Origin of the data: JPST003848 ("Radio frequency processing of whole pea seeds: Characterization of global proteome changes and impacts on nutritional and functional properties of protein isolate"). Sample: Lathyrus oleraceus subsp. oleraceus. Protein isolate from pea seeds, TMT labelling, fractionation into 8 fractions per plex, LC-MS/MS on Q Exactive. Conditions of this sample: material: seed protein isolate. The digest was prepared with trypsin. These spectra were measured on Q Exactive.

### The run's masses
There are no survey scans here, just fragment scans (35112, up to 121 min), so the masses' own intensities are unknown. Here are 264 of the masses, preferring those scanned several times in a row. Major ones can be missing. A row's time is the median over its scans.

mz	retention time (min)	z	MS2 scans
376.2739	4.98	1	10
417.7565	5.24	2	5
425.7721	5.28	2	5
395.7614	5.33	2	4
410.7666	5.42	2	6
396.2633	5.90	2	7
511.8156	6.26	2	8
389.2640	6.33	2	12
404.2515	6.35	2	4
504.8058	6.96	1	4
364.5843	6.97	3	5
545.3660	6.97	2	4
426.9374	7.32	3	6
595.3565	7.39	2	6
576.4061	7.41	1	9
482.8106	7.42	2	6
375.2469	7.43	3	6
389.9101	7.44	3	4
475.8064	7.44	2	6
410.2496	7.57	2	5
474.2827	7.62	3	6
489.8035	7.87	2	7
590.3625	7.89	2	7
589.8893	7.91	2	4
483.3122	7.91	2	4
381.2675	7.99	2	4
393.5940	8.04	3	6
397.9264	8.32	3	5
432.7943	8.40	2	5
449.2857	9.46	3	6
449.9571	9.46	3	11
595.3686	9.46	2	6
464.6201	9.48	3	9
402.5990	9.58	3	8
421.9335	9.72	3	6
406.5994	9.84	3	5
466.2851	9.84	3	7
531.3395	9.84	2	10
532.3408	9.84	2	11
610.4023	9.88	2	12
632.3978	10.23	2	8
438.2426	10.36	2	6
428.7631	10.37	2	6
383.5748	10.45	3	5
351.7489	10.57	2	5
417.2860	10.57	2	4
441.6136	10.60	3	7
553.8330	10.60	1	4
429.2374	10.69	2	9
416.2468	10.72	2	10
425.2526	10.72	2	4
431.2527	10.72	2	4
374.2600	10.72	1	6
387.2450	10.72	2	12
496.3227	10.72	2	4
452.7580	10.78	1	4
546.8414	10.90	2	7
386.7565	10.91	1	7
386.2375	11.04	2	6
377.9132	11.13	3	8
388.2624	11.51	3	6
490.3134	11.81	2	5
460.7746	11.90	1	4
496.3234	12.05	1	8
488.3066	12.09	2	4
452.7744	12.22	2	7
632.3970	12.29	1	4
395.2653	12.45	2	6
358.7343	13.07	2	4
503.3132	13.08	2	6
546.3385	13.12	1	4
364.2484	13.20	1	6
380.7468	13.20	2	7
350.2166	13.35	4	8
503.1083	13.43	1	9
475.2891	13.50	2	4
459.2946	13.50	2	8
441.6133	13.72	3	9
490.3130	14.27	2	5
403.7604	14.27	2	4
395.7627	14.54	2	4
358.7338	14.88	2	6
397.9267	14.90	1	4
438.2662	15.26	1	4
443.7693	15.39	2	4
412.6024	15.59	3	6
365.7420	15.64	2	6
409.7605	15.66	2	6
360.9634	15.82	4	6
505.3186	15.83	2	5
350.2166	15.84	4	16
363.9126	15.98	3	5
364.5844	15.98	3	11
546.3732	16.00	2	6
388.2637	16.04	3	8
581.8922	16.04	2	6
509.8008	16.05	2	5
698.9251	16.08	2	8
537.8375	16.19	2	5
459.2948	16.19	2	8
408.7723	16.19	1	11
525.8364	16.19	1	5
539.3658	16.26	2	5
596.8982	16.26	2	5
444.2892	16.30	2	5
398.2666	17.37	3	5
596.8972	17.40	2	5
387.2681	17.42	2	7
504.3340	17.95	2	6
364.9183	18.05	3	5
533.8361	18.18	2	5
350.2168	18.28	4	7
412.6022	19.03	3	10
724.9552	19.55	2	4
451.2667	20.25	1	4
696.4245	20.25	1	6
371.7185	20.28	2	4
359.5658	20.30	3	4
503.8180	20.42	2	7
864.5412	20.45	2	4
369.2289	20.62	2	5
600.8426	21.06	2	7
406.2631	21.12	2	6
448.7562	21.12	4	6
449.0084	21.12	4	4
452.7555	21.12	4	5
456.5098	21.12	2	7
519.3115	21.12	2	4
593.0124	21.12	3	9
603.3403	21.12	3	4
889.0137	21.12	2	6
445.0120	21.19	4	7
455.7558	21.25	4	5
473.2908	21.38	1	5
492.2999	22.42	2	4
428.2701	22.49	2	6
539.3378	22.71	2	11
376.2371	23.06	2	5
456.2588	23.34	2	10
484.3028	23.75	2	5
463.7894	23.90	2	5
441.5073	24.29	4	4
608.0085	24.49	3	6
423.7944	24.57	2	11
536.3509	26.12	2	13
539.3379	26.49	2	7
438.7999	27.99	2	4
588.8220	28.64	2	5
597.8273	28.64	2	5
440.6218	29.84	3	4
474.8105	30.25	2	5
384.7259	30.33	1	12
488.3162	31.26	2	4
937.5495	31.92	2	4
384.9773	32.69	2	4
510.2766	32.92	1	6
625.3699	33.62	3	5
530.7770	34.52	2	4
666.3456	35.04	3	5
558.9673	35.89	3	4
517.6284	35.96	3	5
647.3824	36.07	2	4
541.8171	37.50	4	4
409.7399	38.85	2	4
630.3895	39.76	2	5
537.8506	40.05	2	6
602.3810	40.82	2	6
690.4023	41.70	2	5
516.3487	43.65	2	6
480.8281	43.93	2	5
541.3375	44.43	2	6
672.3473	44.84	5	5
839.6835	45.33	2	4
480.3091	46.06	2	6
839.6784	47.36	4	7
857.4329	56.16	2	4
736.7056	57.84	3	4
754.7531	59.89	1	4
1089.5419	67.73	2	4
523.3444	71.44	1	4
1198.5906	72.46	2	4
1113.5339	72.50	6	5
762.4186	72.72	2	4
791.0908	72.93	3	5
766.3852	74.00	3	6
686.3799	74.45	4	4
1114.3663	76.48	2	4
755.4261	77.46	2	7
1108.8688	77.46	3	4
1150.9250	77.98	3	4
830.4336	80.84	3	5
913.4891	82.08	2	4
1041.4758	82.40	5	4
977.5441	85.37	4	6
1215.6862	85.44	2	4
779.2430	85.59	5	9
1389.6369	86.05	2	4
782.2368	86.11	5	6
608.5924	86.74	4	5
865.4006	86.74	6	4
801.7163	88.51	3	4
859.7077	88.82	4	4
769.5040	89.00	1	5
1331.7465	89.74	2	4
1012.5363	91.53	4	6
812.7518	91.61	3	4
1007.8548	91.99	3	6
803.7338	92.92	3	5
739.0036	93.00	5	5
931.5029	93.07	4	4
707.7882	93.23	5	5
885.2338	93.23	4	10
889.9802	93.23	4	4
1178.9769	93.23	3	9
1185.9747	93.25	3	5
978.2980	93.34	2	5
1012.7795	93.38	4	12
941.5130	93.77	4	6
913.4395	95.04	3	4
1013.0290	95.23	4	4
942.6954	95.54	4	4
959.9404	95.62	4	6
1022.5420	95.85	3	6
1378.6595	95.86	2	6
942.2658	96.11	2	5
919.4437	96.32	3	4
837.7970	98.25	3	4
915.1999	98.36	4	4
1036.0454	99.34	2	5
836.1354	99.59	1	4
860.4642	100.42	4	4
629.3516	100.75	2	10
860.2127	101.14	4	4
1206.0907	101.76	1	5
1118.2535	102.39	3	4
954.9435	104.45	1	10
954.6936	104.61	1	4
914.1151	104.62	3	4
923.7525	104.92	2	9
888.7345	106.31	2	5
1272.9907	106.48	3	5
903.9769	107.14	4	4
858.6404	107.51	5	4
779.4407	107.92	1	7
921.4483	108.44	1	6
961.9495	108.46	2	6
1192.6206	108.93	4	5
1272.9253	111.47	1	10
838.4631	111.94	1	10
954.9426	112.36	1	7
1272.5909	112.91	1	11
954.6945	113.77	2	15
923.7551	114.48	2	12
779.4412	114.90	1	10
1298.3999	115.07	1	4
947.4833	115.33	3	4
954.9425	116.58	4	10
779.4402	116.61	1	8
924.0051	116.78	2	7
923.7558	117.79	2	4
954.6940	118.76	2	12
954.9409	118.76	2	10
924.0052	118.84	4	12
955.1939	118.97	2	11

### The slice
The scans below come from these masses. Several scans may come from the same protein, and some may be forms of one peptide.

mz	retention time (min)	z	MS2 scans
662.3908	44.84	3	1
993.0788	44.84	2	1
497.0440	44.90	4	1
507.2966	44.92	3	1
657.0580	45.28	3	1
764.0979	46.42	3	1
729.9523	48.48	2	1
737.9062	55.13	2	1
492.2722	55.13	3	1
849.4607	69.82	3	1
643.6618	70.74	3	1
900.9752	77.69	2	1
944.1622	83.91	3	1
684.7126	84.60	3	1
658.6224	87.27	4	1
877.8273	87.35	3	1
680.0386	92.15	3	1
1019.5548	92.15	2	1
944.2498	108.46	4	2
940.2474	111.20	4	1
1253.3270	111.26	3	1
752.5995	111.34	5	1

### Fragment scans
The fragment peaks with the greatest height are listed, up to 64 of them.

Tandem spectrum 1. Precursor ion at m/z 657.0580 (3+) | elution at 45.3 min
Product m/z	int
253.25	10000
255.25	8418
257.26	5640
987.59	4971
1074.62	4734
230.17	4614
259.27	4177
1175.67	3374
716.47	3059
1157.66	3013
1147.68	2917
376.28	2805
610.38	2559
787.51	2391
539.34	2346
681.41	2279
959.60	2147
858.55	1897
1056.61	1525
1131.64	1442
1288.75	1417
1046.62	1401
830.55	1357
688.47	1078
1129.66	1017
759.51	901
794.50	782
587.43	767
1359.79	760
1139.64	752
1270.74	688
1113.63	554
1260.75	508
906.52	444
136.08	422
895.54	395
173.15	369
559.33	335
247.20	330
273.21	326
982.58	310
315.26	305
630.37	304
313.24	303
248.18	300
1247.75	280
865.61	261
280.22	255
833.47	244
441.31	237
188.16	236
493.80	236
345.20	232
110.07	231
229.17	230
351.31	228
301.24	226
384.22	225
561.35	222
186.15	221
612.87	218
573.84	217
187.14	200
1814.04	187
Peptide: [TMT6plex]-K[TMT6plex]EAAESTLAAYK[TMT6plex]
Est. probability: 0.99
Protein: a variant or close relative of 14-3-3-like protein (P46266)
Fragment annotation: {"b(5)": 987.59, "b(6)": 1074.62, "whole tag": 230.17, "b(7)": 1175.67, "b(2)": 716.47, "b(7)-H2O": 1157.66, "y(1)": 376.28, "y(3)": 610.38, "b(3)": 787.51, "y(2)": 539.34, "y(4)": 681.41, "a(5)": 959.60, "b(4)": 858.55, "b(6)-H2O": 1056.61, "b(8)": 1288.75, "a(6)": 1046.62, "a(4)": 830.55, "a(2)": 688.47, "a(3)": 759.51, "y(5)": 794.50, "b(1)": 587.43, "b(9)": 1359.79, "b(8)-H2O": 1270.74, "immonium Y": 136.08, "y(6)": 895.54, "y(7)": 982.58}

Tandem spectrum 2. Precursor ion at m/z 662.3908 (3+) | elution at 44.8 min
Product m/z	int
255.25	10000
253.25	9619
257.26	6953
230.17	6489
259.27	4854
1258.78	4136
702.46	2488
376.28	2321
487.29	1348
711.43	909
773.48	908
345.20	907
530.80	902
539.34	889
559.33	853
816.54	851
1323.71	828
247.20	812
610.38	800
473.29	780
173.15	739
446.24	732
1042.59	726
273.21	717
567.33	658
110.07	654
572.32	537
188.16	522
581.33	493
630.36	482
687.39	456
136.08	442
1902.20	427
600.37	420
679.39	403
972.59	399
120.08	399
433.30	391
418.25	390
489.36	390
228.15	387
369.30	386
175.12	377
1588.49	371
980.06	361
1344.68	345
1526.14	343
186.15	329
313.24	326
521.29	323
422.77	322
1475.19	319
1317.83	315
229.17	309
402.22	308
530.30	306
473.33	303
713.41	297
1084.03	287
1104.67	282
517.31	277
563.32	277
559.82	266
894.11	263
Peptide: [TMT6plex]-K[TMT6plex]DAAESTLTAYK[TMT6plex]
Est. probability: 0.99
Protein: a variant or close relative of 14-3-3-like protein (P46266)
Fragment annotation: {"whole tag": 230.17, "b(2)": 702.46, "y(1)": 376.28, "b(5) 2+": 487.29, "y(4)": 711.43, "b(6) 2+": 530.80, "y(2)": 539.34, "y(3)": 610.38, "b(6)-H2O": 1042.59, "b(7)-H2O 2+": 572.32, "b(7) 2+": 581.33, "immonium Y": 136.08, "b(9)-H2O 2+": 679.39, "b(4) 2+": 422.77}

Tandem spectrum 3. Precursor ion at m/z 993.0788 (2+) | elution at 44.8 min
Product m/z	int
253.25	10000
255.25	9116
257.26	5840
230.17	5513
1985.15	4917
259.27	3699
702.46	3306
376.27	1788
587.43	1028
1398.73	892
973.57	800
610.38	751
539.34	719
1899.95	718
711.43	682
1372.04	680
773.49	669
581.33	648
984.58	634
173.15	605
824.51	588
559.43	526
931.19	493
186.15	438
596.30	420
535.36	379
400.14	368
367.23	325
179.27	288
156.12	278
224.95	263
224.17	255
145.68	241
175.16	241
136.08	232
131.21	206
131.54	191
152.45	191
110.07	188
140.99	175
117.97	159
The same neutral mass as scan 2, at another charge and at about the same time. Shared peaks include scan 2's b(2), b(7) 2+, y(1), y(2), y(3) and y(4).
Peptide: [TMT6plex]-K[TMT6plex]DAAESTLTAYK[TMT6plex]
Est. probability: 0.99
Protein: a variant or close relative of 14-3-3-like protein (P46266)
Fragment annotation: {"whole tag": 230.17, "prec": 1985.15, "b(2)": 702.46, "y(1)": 376.27, "b(1)": 587.43, "y(11)": 1398.73, "b(5)": 973.57, "y(3)": 610.38, "y(2)": 539.34, "y(4)": 711.43, "b(3)": 773.49, "b(7) 2+": 581.33, "y(5)": 824.51, "a(1)": 559.43, "immonium Y": 136.08}

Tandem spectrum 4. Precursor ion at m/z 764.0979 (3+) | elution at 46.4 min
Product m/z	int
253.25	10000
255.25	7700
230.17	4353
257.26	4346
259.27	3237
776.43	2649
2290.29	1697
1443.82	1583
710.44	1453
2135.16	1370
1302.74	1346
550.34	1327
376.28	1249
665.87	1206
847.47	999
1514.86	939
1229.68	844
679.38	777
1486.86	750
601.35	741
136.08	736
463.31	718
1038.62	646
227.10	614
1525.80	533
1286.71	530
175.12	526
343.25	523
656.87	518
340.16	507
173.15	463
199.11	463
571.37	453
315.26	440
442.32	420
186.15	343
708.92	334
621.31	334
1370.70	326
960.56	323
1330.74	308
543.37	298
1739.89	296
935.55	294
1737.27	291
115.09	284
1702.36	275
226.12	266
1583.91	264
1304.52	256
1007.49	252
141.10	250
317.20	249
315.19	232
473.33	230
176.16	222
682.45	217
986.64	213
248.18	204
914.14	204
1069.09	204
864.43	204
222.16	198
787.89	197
Peptide: [TMT6plex]-LVERPQNYTLAPESSK[TMT6plex]
Est. probability: 0.99
Protein: Coatomer subunit beta (KIW84_076892, A0A9D4VXQ5)
Fragment annotation: {"whole tag": 230.17, "y(5)": 776.43, "prec": 2290.29, "b(10)": 1443.82, "b(4)-NH3": 710.44, "a(9)": 1302.74, "y(3)": 550.34, "y(1)": 376.28, "b(9) 2+": 665.87, "y(6)": 847.47, "b(11)": 1514.86, "b(8)": 1229.68, "y(4)": 679.38, "a(11)": 1486.86, "immonium Y": 136.08, "y(2)": 463.31, "b(1)": 343.25, "b(9)-H2O 2+": 656.87, "int. PQN": 340.16, "b(3)": 571.37, "a(1)": 315.26, "b(2)": 442.32, "y(7)": 960.56, "b(9)": 1330.74, "a(3)": 543.37, "b(6)-NH3": 935.55}

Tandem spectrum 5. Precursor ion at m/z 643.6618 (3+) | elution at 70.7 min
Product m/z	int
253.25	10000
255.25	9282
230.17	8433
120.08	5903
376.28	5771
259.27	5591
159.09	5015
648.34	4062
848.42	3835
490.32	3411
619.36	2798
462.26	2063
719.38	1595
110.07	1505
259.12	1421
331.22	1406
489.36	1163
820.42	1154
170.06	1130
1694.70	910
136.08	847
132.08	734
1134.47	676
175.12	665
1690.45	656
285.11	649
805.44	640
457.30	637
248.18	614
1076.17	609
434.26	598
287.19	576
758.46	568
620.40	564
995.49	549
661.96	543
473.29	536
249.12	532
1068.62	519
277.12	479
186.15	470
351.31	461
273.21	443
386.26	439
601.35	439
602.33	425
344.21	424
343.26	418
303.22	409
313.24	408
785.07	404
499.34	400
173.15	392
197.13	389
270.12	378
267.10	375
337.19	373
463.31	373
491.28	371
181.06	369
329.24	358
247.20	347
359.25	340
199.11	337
Peptide: [TMT6plex]-TMWAEFEWENK[TMT6plex]
Est. probability: 0.99
Protein: Coatomer subunit beta (KIW84_076892, A0A9D4VXQ5)
Fragment annotation: {"whole tag": 230.17, "immonium F": 120.08, "y(1)": 376.28, "immonium W": 159.09, "b(3)": 648.34, "b(5)": 848.42, "y(2)": 490.32, "y(3)": 619.36, "b(2)": 462.26, "b(4)": 719.38, "b(1)": 331.22, "a(5)": 820.42, "y(4)": 805.44, "a(2)": 434.26, "b(6)": 995.49, "y(2)-NH3": 473.29, "int. EF-CO": 249.12, "int. EF": 277.12, "y(3)-H2O": 601.35, "y(3)-NH3": 602.33, "a(1)": 303.22, "y(1)-NH3": 359.25}

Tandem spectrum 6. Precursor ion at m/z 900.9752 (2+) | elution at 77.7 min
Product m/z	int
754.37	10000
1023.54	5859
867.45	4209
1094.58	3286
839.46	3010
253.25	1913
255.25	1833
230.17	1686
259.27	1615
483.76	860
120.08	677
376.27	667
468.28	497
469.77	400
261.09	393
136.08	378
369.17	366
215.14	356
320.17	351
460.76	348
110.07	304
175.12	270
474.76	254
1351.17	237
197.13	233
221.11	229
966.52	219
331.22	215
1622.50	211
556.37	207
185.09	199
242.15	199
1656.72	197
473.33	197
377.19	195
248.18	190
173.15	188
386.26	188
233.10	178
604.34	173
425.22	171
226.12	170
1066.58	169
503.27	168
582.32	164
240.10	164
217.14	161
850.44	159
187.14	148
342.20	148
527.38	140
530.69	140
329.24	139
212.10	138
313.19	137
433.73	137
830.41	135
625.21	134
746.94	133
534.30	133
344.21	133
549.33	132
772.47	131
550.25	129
Peptide: [TMT6plex]-THNGDIVGAIMELTT
Est. probability: 0.99
Protein: NAC-A/B domain-containing protein (KIW84_052230, A0A9D5AEM8)
Fragment annotation: {"b(5)": 754.37, "b(8)": 1023.54, "b(6)": 867.45, "b(9)": 1094.58, "a(6)": 839.46, "whole tag": 230.17, "b(7) 2+": 483.76, "b(2)": 468.28, "int. ME": 261.09, "int. LT": 215.14, "immonium H": 110.07, "b(7)-H2O 2+": 474.76, "int. LT-H2O": 197.13, "y(2)": 221.11, "b(7)": 966.52, "b(1)": 331.22, "int. GAI": 242.15, "int. ME-CO": 233.10, "b(10) 2+": 604.34, "a(9)": 1066.58, "b(8)-H2O 2+": 503.27, "b(3)": 582.32, "int. LT-CO": 187.14}

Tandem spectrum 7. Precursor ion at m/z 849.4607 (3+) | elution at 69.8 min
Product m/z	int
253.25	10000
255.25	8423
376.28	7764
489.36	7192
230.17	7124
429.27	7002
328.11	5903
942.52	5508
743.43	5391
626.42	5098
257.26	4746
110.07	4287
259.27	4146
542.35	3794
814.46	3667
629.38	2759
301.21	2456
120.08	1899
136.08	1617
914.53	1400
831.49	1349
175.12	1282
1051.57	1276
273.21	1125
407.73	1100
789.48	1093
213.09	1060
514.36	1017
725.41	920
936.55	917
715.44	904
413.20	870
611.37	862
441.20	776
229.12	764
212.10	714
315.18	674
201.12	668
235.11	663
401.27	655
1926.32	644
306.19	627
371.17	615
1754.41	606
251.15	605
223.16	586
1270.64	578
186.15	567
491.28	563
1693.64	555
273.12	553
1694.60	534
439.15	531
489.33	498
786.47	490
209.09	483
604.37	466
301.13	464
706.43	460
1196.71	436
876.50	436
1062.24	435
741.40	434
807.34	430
Peptide: [TMT6plex]-AQISNAQPDDLIDFYHLK[TMT6plex]
Est. probability: 0.99
Protein: Coatomer subunit beta (KIW84_076892, A0A9D4VXQ5)
Fragment annotation: {"y(1)": 376.28, "y(2)": 489.36, "whole tag": 230.17, "b(2)": 429.27, "int. PDD": 328.11, "b(7)": 942.52, "b(5)": 743.43, "y(3)": 626.42, "immonium H": 110.07, "b(3)": 542.35, "b(6)": 814.46, "b(4)": 629.38, "b(1)": 301.21, "immonium F": 120.08, "immonium Y": 136.08, "a(7)": 914.53, "y(6)": 1051.57, "a(1)": 273.21, "y(4)": 789.48, "int. PD": 213.09, "a(3)": 514.36, "b(5)-H2O": 725.41, "y(5)": 936.55, "b(4)-H2O": 611.37, "int. PDDL": 441.20, "int. DL": 229.12, "int. IS": 201.12, "a(2)": 401.27, "int. HL": 251.15, "int. HL-CO": 223.16, "int. SNA": 273.12, "a(6)": 786.47, "int. YH": 301.13}

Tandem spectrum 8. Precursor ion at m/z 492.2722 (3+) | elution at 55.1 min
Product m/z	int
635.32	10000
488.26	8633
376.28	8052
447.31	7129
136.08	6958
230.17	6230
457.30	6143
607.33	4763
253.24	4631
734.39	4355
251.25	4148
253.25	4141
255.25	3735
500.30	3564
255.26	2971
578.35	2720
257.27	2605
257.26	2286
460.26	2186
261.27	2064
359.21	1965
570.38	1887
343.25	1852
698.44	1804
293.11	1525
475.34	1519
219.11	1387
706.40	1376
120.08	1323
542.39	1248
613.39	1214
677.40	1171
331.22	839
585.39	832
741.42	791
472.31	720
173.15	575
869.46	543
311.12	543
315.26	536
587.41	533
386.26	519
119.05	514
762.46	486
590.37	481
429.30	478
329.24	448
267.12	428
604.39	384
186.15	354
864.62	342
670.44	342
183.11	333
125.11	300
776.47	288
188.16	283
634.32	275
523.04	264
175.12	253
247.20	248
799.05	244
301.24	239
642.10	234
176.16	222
Peptide: [TMT6plex]-EEFVYMAK[TMT6plex]
Est. probability: 0.99
Protein: a variant or close relative of 14-3-3-like protein (P46266)
Fragment annotation: {"b(3)": 635.32, "b(2)": 488.26, "y(1)": 376.28, "y(2)": 447.31, "immonium Y": 136.08, "whole tag": 230.17, "a(3)": 607.33, "b(4)": 734.39, "y(3)": 578.35, "a(2)": 460.26, "b(1)": 359.21, "a(4)": 706.40, "immonium F": 120.08, "a(1)": 331.22, "y(4)": 741.42, "y(2)-H2O": 429.30}
Looks chimeric with: [TMT6plex]-LNIQVSDVK[TMT6plex] (3+, m/z 491.97): b(2) 457.30, y(2) 475.34, b(3) 570.38, y(3) 590.37, y(4) 677.40, b(4) 698.44, y(5) 776.47

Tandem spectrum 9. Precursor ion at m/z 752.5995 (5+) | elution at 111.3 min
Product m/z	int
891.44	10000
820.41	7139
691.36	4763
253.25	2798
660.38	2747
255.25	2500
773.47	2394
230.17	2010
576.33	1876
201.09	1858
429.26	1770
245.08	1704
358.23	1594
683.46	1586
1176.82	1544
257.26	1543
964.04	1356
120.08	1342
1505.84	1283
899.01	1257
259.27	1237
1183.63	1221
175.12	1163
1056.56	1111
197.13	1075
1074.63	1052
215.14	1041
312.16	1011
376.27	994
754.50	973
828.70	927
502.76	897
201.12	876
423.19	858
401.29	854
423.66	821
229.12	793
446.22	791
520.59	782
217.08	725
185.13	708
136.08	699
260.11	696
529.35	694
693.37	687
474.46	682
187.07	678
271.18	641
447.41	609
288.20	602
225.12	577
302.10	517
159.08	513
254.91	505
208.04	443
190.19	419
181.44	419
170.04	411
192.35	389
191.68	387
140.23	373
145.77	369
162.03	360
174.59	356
Peptide: [TMT6plex]-QAFDEAIAELDTLGEESYK[TMT6plex]DSTLIMQLLR selected as M+1
Est. probability: 0.99
Protein: 14-3-3-like protein (P46266)
Fragment annotation: {"b(6)": 891.44, "b(5)": 820.41, "b(4)": 691.36, "y(5)": 660.38, "y(6)": 773.47, "whole tag": 230.17, "b(3)": 576.33, "int. EA": 201.09, "b(2)": 429.26, "int. DE": 245.08, "b(1)": 358.23, "immonium F": 120.08, "y(13) 2+": 899.01, "y(1)": 175.12, "y(16) 2+": 1056.56, "int. TL-H2O": 197.13, "y(9)": 1074.63, "int. TL": 215.14, "int. LD-CO": 201.12, "y(3)": 401.29, "int. LD": 229.12, "int. DT": 217.08, "int. AI": 185.13, "immonium Y": 136.08, "int. MQ": 260.11, "y(4)": 529.35, "int. GE": 187.07, "y(2)-NH3": 271.18, "y(2)": 288.20, "int. GE-CO": 159.08}

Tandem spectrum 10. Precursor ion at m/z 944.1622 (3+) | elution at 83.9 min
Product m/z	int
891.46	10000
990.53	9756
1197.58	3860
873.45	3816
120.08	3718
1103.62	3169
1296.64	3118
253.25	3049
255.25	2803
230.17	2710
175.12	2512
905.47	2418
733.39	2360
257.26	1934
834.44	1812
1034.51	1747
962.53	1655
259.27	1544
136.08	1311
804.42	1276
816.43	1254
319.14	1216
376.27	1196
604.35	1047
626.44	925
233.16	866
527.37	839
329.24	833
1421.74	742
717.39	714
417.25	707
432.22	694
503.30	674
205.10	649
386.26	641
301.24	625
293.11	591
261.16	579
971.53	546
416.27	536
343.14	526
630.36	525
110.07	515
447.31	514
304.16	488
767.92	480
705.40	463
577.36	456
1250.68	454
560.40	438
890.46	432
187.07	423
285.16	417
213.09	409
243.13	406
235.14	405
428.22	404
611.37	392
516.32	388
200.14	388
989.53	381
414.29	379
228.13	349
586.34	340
Peptide: [TMT6plex]-VSSTETGVIFGNIVYETSSNVLER
Est. probability: 0.99
Protein: Coatomer subunit beta (KIW84_076892, A0A9D4VXQ5)
Fragment annotation: {"b(7)": 891.46, "b(8)": 990.53, "y(10)": 1197.58, "b(7)-H2O": 873.45, "immonium F": 120.08, "b(9)": 1103.62, "y(11)": 1296.64, "whole tag": 230.17, "y(1)": 175.12, "y(8)": 905.47, "b(5)": 733.39, "b(6)": 834.44, "y(9)": 1034.51, "a(8)": 962.53, "immonium Y": 136.08, "y(7)": 804.42, "b(6)-H2O": 816.43, "int. FGN": 319.14, "b(4)": 604.35, "int. IF-CO": 233.16, "b(1)": 329.24, "b(12)": 1421.74, "y(6)": 717.39, "y(3)": 417.25, "int. IFGN": 432.22, "b(3)": 503.30, "int. FG": 205.10, "a(1)": 301.24, "int. YE": 293.11, "int. IF": 261.16, "b(2)": 416.27, "y(5)": 630.36, "y(2)": 304.16, "a(5)": 705.40, "b(10)": 1250.68, "int. GNI": 285.16, "int. LE": 243.13, "y(4)": 516.32, "int. NI-CO": 200.14, "int. NI": 228.13, "b(4)-H2O": 586.34}

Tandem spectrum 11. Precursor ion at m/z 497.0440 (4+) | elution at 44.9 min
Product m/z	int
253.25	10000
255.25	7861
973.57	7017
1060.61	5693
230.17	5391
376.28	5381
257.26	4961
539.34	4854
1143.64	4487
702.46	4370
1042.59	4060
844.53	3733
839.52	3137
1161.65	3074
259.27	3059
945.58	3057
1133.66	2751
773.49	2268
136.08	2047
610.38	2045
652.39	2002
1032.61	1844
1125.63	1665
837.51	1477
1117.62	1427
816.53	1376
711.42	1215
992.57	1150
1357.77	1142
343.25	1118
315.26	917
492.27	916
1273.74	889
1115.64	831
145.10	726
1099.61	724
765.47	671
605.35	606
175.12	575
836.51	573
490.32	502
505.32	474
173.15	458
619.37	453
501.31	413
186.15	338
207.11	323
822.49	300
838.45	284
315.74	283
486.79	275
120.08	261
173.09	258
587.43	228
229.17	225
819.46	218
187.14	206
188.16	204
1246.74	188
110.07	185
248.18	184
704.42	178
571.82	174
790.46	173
Same neutral mass as scan 2, at another charge and at about the same time. The peaks in common include scan 2's b(2), y(1), y(2), y(3) and y(4).
Peptide: [TMT6plex]-K[TMT6plex]DAAESTLTAYK[TMT6plex]
Est. probability: 0.99
Protein: a variant or close relative of 14-3-3-like protein (P46266)
Fragment annotation: {"b(5)": 973.57, "b(6)": 1060.61, "whole tag": 230.17, "y(1)": 376.28, "y(2)": 539.34, "b(7)-H2O": 1143.64, "b(2)": 702.46, "b(6)-H2O": 1042.59, "b(4)": 844.53, "b(7)": 1161.65, "a(5)": 945.58, "a(7)": 1133.66, "b(3)": 773.49, "immonium Y": 136.08, "y(3)": 610.38, "a(6)": 1032.61, "a(4)": 816.53, "y(4)": 711.42, "b(9)-H2O": 1357.77, "int. TA-CO": 145.10, "int. TA": 173.09, "b(1)": 587.43}

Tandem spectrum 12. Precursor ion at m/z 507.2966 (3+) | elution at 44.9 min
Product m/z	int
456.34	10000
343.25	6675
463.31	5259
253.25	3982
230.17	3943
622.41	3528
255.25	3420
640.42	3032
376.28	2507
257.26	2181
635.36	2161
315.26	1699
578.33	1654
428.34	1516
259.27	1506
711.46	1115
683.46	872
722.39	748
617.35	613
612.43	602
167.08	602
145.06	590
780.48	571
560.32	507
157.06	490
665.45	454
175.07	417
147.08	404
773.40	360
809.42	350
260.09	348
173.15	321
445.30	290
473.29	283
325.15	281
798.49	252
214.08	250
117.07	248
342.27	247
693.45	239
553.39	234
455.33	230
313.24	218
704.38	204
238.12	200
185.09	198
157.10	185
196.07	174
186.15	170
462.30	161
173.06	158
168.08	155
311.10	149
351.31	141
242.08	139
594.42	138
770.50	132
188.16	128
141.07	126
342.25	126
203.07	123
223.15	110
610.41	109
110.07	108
Peptide: [TMT6plex]-LIPSASSGDSK[TMT6plex]
Est. probability: 0.99
Protein: 14-3-3-like protein (P46266)
Fragment annotation: {"b(2)": 456.34, "b(1)": 343.25, "y(2)": 463.31, "whole tag": 230.17, "b(4)-H2O": 622.41, "b(4)": 640.42, "y(1)": 376.28, "y(4)": 635.36, "a(1)": 315.26, "y(3)": 578.33, "a(2)": 428.34, "b(5)": 711.46, "a(5)": 683.46, "y(5)": 722.39, "y(4)-H2O": 617.35, "a(4)": 612.43, "int. PS-H2O": 167.08, "int. SG": 145.06, "b(6)-H2O": 780.48, "y(3)-H2O": 560.32, "int. SS-H2O": 157.06, "int. SS": 175.07, "int. SS-CO": 147.08, "y(6)": 809.42, "int. SGD": 260.09, "y(2)-H2O": 445.30, "b(6)": 798.49, "int. SG-CO": 117.07, "b(5)-H2O": 693.45, "b(3)": 553.39, "y(5)-H2O": 704.38, "int. PS": 185.09, "int. PS-CO": 157.10, "int. GD": 173.06, "int. SGD-H2O": 242.08, "a(6)": 770.50, "int. DS": 203.07, "y(2)-H2O 2+": 223.15}

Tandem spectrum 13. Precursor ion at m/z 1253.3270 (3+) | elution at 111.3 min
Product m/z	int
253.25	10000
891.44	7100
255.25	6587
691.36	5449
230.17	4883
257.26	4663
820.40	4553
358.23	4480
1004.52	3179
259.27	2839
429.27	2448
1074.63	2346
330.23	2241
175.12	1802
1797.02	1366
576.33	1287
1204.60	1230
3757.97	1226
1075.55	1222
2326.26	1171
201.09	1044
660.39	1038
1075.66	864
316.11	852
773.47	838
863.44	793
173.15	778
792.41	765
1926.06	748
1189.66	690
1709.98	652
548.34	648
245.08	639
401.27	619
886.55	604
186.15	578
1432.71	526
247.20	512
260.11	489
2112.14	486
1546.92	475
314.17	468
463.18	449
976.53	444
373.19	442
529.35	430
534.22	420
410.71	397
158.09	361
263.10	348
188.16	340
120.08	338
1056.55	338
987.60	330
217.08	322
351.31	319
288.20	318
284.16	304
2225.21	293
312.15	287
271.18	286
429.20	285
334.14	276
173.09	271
Peptide: [TMT6plex]-QAFDEAIAELDTLGEESYK[TMT6plex]DSTLIMQLLR
Est. probability: 0.99
Protein: 14-3-3-like protein (P46266)
Fragment annotation: {"b(6)": 891.44, "b(4)": 691.36, "whole tag": 230.17, "b(5)": 820.40, "b(1)": 358.23, "b(7)": 1004.52, "b(2)": 429.27, "y(9)": 1074.63, "a(1)": 330.23, "y(1)": 175.12, "y(13)": 1797.02, "b(3)": 576.33, "b(9)": 1204.60, "prec": 3757.97, "b(8)": 1075.55, "y(18)": 2326.26, "int. EA": 201.09, "y(5)": 660.39, "int. DEA": 316.11, "y(6)": 773.47, "a(6)": 863.44, "a(5)": 792.41, "y(14)": 1926.06, "y(10)": 1189.66, "y(12)": 1709.98, "a(3)": 548.34, "int. DE": 245.08, "a(2)": 401.27, "y(7)": 886.55, "b(11)": 1432.71, "int. MQ": 260.11, "y(16)": 2112.14, "y(11)": 1546.92, "int. EAI": 314.17, "int. AFDE": 463.18, "a(7)": 976.53, "int. IMQ": 373.19, "y(4)": 529.35, "y(1)-NH3": 158.09, "int. FD": 263.10, "immonium F": 120.08, "y(8)": 987.60, "int. DT": 217.08, "y(2)": 288.20, "y(17)": 2225.21, "y(2)-NH3": 271.18, "int. DEAI": 429.20, "int. AFD": 334.14}

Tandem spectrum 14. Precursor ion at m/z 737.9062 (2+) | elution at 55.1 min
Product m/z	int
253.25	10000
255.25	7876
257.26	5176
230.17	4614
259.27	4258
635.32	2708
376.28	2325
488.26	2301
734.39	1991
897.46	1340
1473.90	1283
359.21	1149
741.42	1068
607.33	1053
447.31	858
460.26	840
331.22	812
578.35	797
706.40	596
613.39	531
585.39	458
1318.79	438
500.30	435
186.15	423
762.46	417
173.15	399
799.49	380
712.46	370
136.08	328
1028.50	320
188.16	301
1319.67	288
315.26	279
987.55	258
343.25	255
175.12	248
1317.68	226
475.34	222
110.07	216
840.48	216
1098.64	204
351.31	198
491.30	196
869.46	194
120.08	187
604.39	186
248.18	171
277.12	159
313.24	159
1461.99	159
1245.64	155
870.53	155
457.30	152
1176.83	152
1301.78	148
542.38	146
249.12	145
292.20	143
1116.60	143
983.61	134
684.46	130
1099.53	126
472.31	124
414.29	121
The same neutral mass as scan 8, in a different charge state and at about the same time. Shared peaks include scan 8's b(1), b(2), b(3), b(4), y(1), y(2), y(3) and y(4).
Peptide: [TMT6plex]-EEFVYMAK[TMT6plex]
Est. probability: 0.99
Protein: a variant or close relative of 14-3-3-like protein (P46266)
Fragment annotation: {"whole tag": 230.17, "b(3)": 635.32, "y(1)": 376.28, "b(2)": 488.26, "b(4)": 734.39, "b(5)": 897.46, "b(1)": 359.21, "y(4)": 741.42, "a(3)": 607.33, "y(2)": 447.31, "a(2)": 460.26, "a(1)": 331.22, "y(3)": 578.35, "a(4)": 706.40, "immonium Y": 136.08, "b(6)": 1028.50, "y(6)": 987.55, "y(5)": 840.48, "a(5)": 869.46, "immonium F": 120.08, "y(7)": 1116.60, "b(7)": 1099.53}

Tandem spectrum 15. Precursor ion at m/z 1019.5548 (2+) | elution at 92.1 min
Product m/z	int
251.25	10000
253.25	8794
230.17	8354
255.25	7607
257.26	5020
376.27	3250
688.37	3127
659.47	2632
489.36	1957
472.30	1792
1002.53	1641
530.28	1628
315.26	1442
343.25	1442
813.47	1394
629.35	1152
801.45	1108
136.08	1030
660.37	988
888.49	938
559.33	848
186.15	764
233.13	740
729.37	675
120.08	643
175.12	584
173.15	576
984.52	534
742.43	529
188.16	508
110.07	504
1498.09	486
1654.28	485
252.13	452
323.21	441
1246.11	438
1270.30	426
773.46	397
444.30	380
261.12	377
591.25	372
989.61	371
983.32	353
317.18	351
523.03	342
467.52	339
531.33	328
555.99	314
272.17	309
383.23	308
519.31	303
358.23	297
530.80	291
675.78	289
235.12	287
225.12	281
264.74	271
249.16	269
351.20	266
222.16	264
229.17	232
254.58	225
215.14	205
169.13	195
Peptide: [+229.1629]-IESELSNIC[+45.9877]DGILK[+229.1629]
Est. probability: 0.90
Protein: 14-3-3-like protein (P46266)
Fragment annotation: {"whole tag": 230.17, "y(1)": 376.27, "b(4)": 688.37, "y(4)": 659.47, "y(2)": 489.36, "b(2)": 472.30, "b(7)": 1002.53, "a(1)": 315.26, "b(1)": 343.25, "b(5)": 801.45, "a(4)": 660.37, "b(6)": 888.49, "b(3)": 559.33, "b(7)-H2O": 984.52, "a(5)": 773.46, "a(2)": 444.30, "a(3)": 531.33}

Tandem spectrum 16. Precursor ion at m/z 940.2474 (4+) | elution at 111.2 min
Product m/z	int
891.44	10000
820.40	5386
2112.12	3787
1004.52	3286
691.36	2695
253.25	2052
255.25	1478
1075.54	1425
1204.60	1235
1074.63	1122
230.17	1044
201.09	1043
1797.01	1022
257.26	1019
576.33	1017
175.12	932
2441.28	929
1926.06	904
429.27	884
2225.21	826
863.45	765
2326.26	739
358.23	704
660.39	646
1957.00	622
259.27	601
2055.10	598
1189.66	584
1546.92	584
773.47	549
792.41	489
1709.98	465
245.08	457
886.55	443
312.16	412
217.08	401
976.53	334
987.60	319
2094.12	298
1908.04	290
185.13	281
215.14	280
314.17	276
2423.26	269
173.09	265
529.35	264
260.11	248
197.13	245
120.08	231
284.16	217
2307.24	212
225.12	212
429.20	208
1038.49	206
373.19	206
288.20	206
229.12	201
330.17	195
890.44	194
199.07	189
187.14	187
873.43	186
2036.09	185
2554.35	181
Same neutral mass as scan 13, at another charge and at about the same time. Shared peaks include that scan's y(10), y(11), y(12), y(13), y(14), y(16), y(17) and y(18).
Peptide: [TMT6plex]-QAFDEAIAELDTLGEESYK[TMT6plex]DSTLIMQLLR
Est. probability: 0.99
Protein: 14-3-3-like protein (P46266)
Fragment annotation: {"b(6)": 891.44, "b(5)": 820.40, "y(16)": 2112.12, "b(7)": 1004.52, "b(4)": 691.36, "b(9)": 1204.60, "y(9)": 1074.63, "whole tag": 230.17, "int. EA": 201.09, "y(13)": 1797.01, "b(3)": 576.33, "y(1)": 175.12, "y(19)": 2441.28, "y(14)": 1926.06, "b(2)": 429.27, "y(17)": 2225.21, "a(6)": 863.45, "y(18)": 2326.26, "b(1)": 358.23, "y(5)": 660.39, "y(15)": 2055.10, "y(10)": 1189.66, "y(11)": 1546.92, "y(6)": 773.47, "a(5)": 792.41, "y(12)": 1709.98, "int. DE": 245.08, "y(7)": 886.55, "int. LDT-H2O": 312.16, "int. DT": 217.08, "a(7)": 976.53, "y(8)": 987.60, "y(16)-H2O": 2094.12, "y(14)-H2O": 1908.04, "int. AI": 185.13, "int. TL": 215.14, "int. EAI": 314.17, "y(19)-H2O": 2423.26, "int. EA-CO": 173.09, "y(4)": 529.35, "int. MQ": 260.11, "int. TL-H2O": 197.13, "immonium F": 120.08, "int. DEAI": 429.20, "int. IMQ": 373.19, "y(2)": 288.20, "int. LD": 229.12, "int. LDT": 330.17, "int. DT-H2O": 199.07, "int. TL-CO": 187.14, "b(6)-H2O": 873.43, "y(20)": 2554.35}

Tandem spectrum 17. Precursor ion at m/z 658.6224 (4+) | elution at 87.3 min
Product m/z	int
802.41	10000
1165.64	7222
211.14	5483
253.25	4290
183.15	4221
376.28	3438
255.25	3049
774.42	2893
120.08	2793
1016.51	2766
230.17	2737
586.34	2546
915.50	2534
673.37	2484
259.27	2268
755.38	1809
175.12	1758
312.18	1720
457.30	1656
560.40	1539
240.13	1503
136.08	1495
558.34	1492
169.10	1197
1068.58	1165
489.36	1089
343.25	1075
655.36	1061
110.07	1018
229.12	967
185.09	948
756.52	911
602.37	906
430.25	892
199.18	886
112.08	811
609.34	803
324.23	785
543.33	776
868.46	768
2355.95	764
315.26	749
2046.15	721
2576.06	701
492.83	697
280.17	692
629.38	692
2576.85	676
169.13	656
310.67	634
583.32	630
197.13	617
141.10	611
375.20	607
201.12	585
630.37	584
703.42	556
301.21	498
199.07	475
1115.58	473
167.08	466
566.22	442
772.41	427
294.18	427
Peptide: [TMT6plex]-INESEIVEPLIPSILSNLEHR
Est. probability: 0.99
Protein: Coatomer subunit beta (KIW84_076892, A0A9D4VXQ5)
Fragment annotation: {"b(5)": 802.41, "y(10)": 1165.64, "a(5)": 774.42, "whole tag": 230.17, "b(3)": 586.34, "b(6)": 915.50, "b(4)": 673.37, "y(6)": 755.38, "y(1)": 175.12, "y(2)": 312.18, "b(2)": 457.30, "a(3)": 558.34, "y(9)": 1068.58, "b(1)": 343.25, "b(4)-H2O": 655.36, "immonium H": 110.07, "int. PLI": 324.23, "y(7)": 868.46, "a(1)": 315.26, "y(10) 2+": 583.32}

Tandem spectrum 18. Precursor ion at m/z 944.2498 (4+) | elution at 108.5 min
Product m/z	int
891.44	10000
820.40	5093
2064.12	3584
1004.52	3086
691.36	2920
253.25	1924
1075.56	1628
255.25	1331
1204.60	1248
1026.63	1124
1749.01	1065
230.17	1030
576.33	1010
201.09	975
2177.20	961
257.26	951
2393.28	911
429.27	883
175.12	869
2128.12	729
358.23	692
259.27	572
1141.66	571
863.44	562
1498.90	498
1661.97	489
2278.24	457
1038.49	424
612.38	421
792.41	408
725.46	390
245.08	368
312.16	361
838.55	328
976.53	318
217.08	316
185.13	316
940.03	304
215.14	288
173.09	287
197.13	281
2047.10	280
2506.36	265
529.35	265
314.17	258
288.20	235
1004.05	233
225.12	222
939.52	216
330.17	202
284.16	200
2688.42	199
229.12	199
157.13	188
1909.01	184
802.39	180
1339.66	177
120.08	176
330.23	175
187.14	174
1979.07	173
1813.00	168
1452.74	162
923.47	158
Compared with scan 16, the neutral mass is about 16.01 Da heavier. Shared peaks include scan 16's b(4), b(5), b(6), b(7), b(9), y(1), y(2) and y(4). Moved by the same mass: that scan's y(13) to 1813.00, y(16) to 2128.12.
Peptide: [TMT6plex]-QAFDEAIAELDTLGEESYK[TMT6plex]DSTLIM[Oxidation]QLLR
Est. probability: 0.99
Protein: 14-3-3-like protein (P46266)
Fragment annotation: {"b(6)": 891.44, "b(5)": 820.40, "y(16)-CH4SO": 2064.12, "b(7)": 1004.52, "b(4)": 691.36, "b(8)": 1075.56, "b(9)": 1204.60, "y(9)-CH4SO": 1026.63, "y(13)-CH4SO": 1749.01, "whole tag": 230.17, "b(3)": 576.33, "int. EA": 201.09, "y(17)-CH4SO": 2177.20, "y(19)-CH4SO": 2393.28, "b(2)": 429.27, "y(1)": 175.12, "y(16)": 2128.12, "b(1)": 358.23, "y(10)-CH4SO": 1141.66, "a(6)": 863.44, "y(12)-CH4SO": 1661.97, "y(18)-CH4SO": 2278.24, "y(5)-CH4SO": 612.38, "a(5)": 792.41, "y(6)-CH4SO": 725.46, "int. DE": 245.08, "int. LDT-H2O": 312.16, "y(7)-CH4SO": 838.55, "a(7)": 976.53, "int. DT": 217.08, "int. AI": 185.13, "int. TL": 215.14, "int. EA-CO": 173.09, "int. TL-H2O": 197.13, "y(20)-CH4SO": 2506.36, "y(4)": 529.35, "int. EAI": 314.17, "y(2)": 288.20, "int. LDT": 330.17, "int. LD": 229.12, "int. AI-CO": 157.13, "b(5)-H2O": 802.39, "immonium F": 120.08, "a(1)": 330.23, "int. TL-CO": 187.14, "y(13)": 1813.00}

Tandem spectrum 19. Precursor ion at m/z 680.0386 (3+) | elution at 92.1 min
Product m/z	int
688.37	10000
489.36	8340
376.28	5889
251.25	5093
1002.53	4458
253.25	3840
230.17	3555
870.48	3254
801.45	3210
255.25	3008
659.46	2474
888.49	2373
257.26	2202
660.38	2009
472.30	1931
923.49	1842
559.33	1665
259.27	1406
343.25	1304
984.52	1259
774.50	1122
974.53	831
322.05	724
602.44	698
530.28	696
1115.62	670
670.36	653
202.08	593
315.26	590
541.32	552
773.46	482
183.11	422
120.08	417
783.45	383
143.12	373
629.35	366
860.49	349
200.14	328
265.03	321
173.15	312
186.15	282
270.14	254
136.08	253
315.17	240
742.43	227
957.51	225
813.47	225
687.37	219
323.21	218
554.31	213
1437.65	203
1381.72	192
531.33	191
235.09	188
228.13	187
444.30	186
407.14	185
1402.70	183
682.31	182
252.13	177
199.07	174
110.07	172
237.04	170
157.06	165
Same neutral mass as scan 15, at another charge and at about the same time. The peaks in common include that scan's b(3), b(4), b(5), b(6), b(7), y(1), y(2) and y(4).
Peptide: [+229.1629]-IESELSNIC[+45.9877]DGILK[+229.1629]
Est. probability: 0.90
Protein: 14-3-3-like protein (P46266)
Fragment annotation: {"b(4)": 688.37, "y(2)": 489.36, "y(1)": 376.28, "b(7)": 1002.53, "whole tag": 230.17, "b(6)-H2O": 870.48, "b(5)": 801.45, "y(4)": 659.46, "b(6)": 888.49, "a(4)": 660.38, "b(2)": 472.30, "y(6)": 923.49, "b(3)": 559.33, "b(1)": 343.25, "b(7)-H2O": 984.52, "y(5)": 774.50, "a(7)": 974.53, "int. C[+45.9877]DG": 322.05, "y(3)": 602.44, "b(8)": 1115.62, "b(4)-H2O": 670.36, "int. SN": 202.08, "a(1)": 315.26, "b(3)-H2O": 541.32, "a(5)": 773.46, "b(5)-H2O": 783.45, "a(6)": 860.49, "int. NI-CO": 200.14, "int. C[+45.9877]D": 265.03, "int. LSN": 315.17, "a(3)": 531.33, "int. NI": 228.13, "a(2)": 444.30, "int. C[+45.9877]D-CO": 237.04}

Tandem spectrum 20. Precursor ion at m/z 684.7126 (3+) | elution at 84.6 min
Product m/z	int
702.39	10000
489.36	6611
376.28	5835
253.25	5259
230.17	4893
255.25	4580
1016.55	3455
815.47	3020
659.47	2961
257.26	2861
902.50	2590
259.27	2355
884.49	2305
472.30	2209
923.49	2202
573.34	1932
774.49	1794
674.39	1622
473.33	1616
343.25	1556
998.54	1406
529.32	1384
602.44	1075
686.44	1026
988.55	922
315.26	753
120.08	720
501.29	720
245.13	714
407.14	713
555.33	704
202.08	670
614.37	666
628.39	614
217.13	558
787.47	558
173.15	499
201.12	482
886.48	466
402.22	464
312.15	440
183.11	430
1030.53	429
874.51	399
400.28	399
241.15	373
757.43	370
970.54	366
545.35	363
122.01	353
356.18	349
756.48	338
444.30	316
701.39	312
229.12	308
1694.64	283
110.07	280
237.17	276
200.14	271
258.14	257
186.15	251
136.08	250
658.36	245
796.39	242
Peptide: no peptide assigned

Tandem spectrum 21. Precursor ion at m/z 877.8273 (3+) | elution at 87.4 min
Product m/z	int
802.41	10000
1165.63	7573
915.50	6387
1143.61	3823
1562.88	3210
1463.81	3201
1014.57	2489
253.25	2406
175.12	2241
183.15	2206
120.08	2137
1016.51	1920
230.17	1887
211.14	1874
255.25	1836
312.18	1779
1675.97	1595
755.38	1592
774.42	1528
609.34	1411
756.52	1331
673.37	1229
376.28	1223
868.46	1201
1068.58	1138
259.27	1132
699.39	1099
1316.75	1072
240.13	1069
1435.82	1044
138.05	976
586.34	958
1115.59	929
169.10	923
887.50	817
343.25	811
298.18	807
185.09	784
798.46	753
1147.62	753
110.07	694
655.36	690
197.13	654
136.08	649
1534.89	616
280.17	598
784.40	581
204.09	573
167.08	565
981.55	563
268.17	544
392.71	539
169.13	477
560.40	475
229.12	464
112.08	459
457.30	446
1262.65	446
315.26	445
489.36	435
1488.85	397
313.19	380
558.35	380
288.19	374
Same neutral mass as scan 17, at another charge and at about the same time. Shared peaks include that scan's b(5), b(6), y(1), y(2), y(6), y(7), y(9) and y(10).
Peptide: [TMT6plex]-INESEIVEPLIPSILSNLEHR
Est. probability: 0.99
Protein: Coatomer subunit beta (KIW84_076892, A0A9D4VXQ5)
Fragment annotation: {"b(5)": 802.41, "y(10)": 1165.63, "b(6)": 915.50, "b(8)": 1143.61, "b(7)": 1014.57, "y(1)": 175.12, "int. PL-CO": 183.15, "whole tag": 230.17, "int. PL": 211.14, "y(2)": 312.18, "y(6)": 755.38, "a(5)": 774.42, "b(4)": 673.37, "y(7)": 868.46, "y(9)": 1068.58, "b(3)": 586.34, "a(6)": 887.50, "b(1)": 343.25, "int. IPS": 298.18, "int. PS": 185.09, "y(10)-H2O": 1147.62, "immonium H": 110.07, "b(4)-H2O": 655.36, "int. IPS-H2O": 280.17, "b(5)-H2O": 784.40, "int. PS-H2O": 167.08, "y(8)": 981.55, "int. VE": 229.12, "b(2)": 457.30, "a(1)": 315.26, "y(13)": 1488.85, "a(3)": 558.35}

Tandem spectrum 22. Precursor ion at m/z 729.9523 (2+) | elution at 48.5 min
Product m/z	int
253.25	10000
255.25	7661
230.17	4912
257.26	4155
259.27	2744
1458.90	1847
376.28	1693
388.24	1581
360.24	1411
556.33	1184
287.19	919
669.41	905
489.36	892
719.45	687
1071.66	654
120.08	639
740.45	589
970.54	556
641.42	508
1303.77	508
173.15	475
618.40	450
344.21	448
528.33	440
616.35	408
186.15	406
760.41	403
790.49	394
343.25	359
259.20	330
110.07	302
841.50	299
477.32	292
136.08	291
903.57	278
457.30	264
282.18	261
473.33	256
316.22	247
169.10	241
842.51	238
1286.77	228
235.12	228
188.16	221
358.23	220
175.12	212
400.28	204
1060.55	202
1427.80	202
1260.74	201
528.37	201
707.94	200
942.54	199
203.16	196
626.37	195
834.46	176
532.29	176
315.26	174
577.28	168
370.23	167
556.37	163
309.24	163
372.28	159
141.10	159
Peptide: [TMT6plex]-GTPALATEIK[TMT6plex]
Est. probability: 0.99
Protein: Coatomer subunit beta (KIW84_076892, A0A9D4VXQ5)
Fragment annotation: {"whole tag": 230.17, "prec": 1458.90, "y(1)": 376.28, "b(2)": 388.24, "a(2)": 360.24, "b(4)": 556.33, "b(1)": 287.19, "b(5)": 669.41, "y(2)": 489.36, "y(4)": 719.45, "y(8)": 1071.66, "b(6)": 740.45, "b(8)": 970.54, "a(5)": 641.42, "y(3)": 618.40, "a(4)": 528.33, "y(5)": 790.49, "a(1)": 259.20, "b(7)": 841.50, "y(6)": 903.57, "a(3)": 457.30, "int. PAL": 282.18, "b(2)-H2O": 370.23}

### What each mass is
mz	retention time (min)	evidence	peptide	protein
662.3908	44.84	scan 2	[TMT6plex]-K[TMT6plex]DAAESTLTAYK[TMT6plex]	a variant or close relative of 14-3-3-like protein (P46266)
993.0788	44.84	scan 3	[TMT6plex]-K[TMT6plex]DAAESTLTAYK[TMT6plex]	a variant or close relative of 14-3-3-like protein (P46266)
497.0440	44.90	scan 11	[TMT6plex]-K[TMT6plex]DAAESTLTAYK[TMT6plex]	a variant or close relative of 14-3-3-like protein (P46266)
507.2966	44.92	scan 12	[TMT6plex]-LIPSASSGDSK[TMT6plex]	14-3-3-like protein (P46266)
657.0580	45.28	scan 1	[TMT6plex]-K[TMT6plex]EAAESTLAAYK[TMT6plex]	a variant or close relative of 14-3-3-like protein (P46266)
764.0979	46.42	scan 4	[TMT6plex]-LVERPQNYTLAPESSK[TMT6plex]	Coatomer subunit beta (A0A9D4VXQ5)
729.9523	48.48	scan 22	[TMT6plex]-GTPALATEIK[TMT6plex]	Coatomer subunit beta (A0A9D4VXQ5)
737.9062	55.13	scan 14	[TMT6plex]-EEFVYMAK[TMT6plex]	a variant or close relative of 14-3-3-like protein (P46266)
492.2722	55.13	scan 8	[TMT6plex]-EEFVYMAK[TMT6plex]	a variant or close relative of 14-3-3-like protein (P46266)
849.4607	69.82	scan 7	[TMT6plex]-AQISNAQPDDLIDFYHLK[TMT6plex]	Coatomer subunit beta (A0A9D4VXQ5)
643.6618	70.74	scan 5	[TMT6plex]-TMWAEFEWENK[TMT6plex]	Coatomer subunit beta (A0A9D4VXQ5)
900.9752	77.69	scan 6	[TMT6plex]-THNGDIVGAIMELTT	NAC-A/B domain-containing protein (A0A9D5AEM8)
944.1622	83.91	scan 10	[TMT6plex]-VSSTETGVIFGNIVYETSSNVLER	Coatomer subunit beta (A0A9D4VXQ5)
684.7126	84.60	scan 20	not assigned	-
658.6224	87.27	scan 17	[TMT6plex]-INESEIVEPLIPSILSNLEHR	Coatomer subunit beta (A0A9D4VXQ5)
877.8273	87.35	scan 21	[TMT6plex]-INESEIVEPLIPSILSNLEHR	Coatomer subunit beta (A0A9D4VXQ5)
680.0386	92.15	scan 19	[+229.1629]-IESELSNIC[+45.9877]DGILK[+229.1629]	14-3-3-like protein (P46266)
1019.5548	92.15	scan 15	[+229.1629]-IESELSNIC[+45.9877]DGILK[+229.1629]	14-3-3-like protein (P46266)
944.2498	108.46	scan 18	[TMT6plex]-QAFDEAIAELDTLGEESYK[TMT6plex]DSTLIM[Oxidation]QLLR	14-3-3-like protein (P46266)
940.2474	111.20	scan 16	[TMT6plex]-QAFDEAIAELDTLGEESYK[TMT6plex]DSTLIMQLLR	14-3-3-like protein (P46266)
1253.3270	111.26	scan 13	[TMT6plex]-QAFDEAIAELDTLGEESYK[TMT6plex]DSTLIMQLLR	14-3-3-like protein (P46266)
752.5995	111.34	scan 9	[TMT6plex]-QAFDEAIAELDTLGEESYK[TMT6plex]DSTLIMQLLR selected as M+1	14-3-3-like protein (P46266)

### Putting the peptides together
- Scans 1, 2, 3, 8, 9, 11, 12, 13, 14, 15, 16, 18 and 19: 6 peptides of 14-3-3-like protein (P46266) or of its close relatives.
- Scans 4, 5, 7, 10, 17, 21 and 22: 6 peptides of Coatomer subunit beta (KIW84_076892, A0A9D4VXQ5). These scans cover residues 14-23, 123-143, 663-680, 770-785, 793-816 and 844-854 of its 950 residues.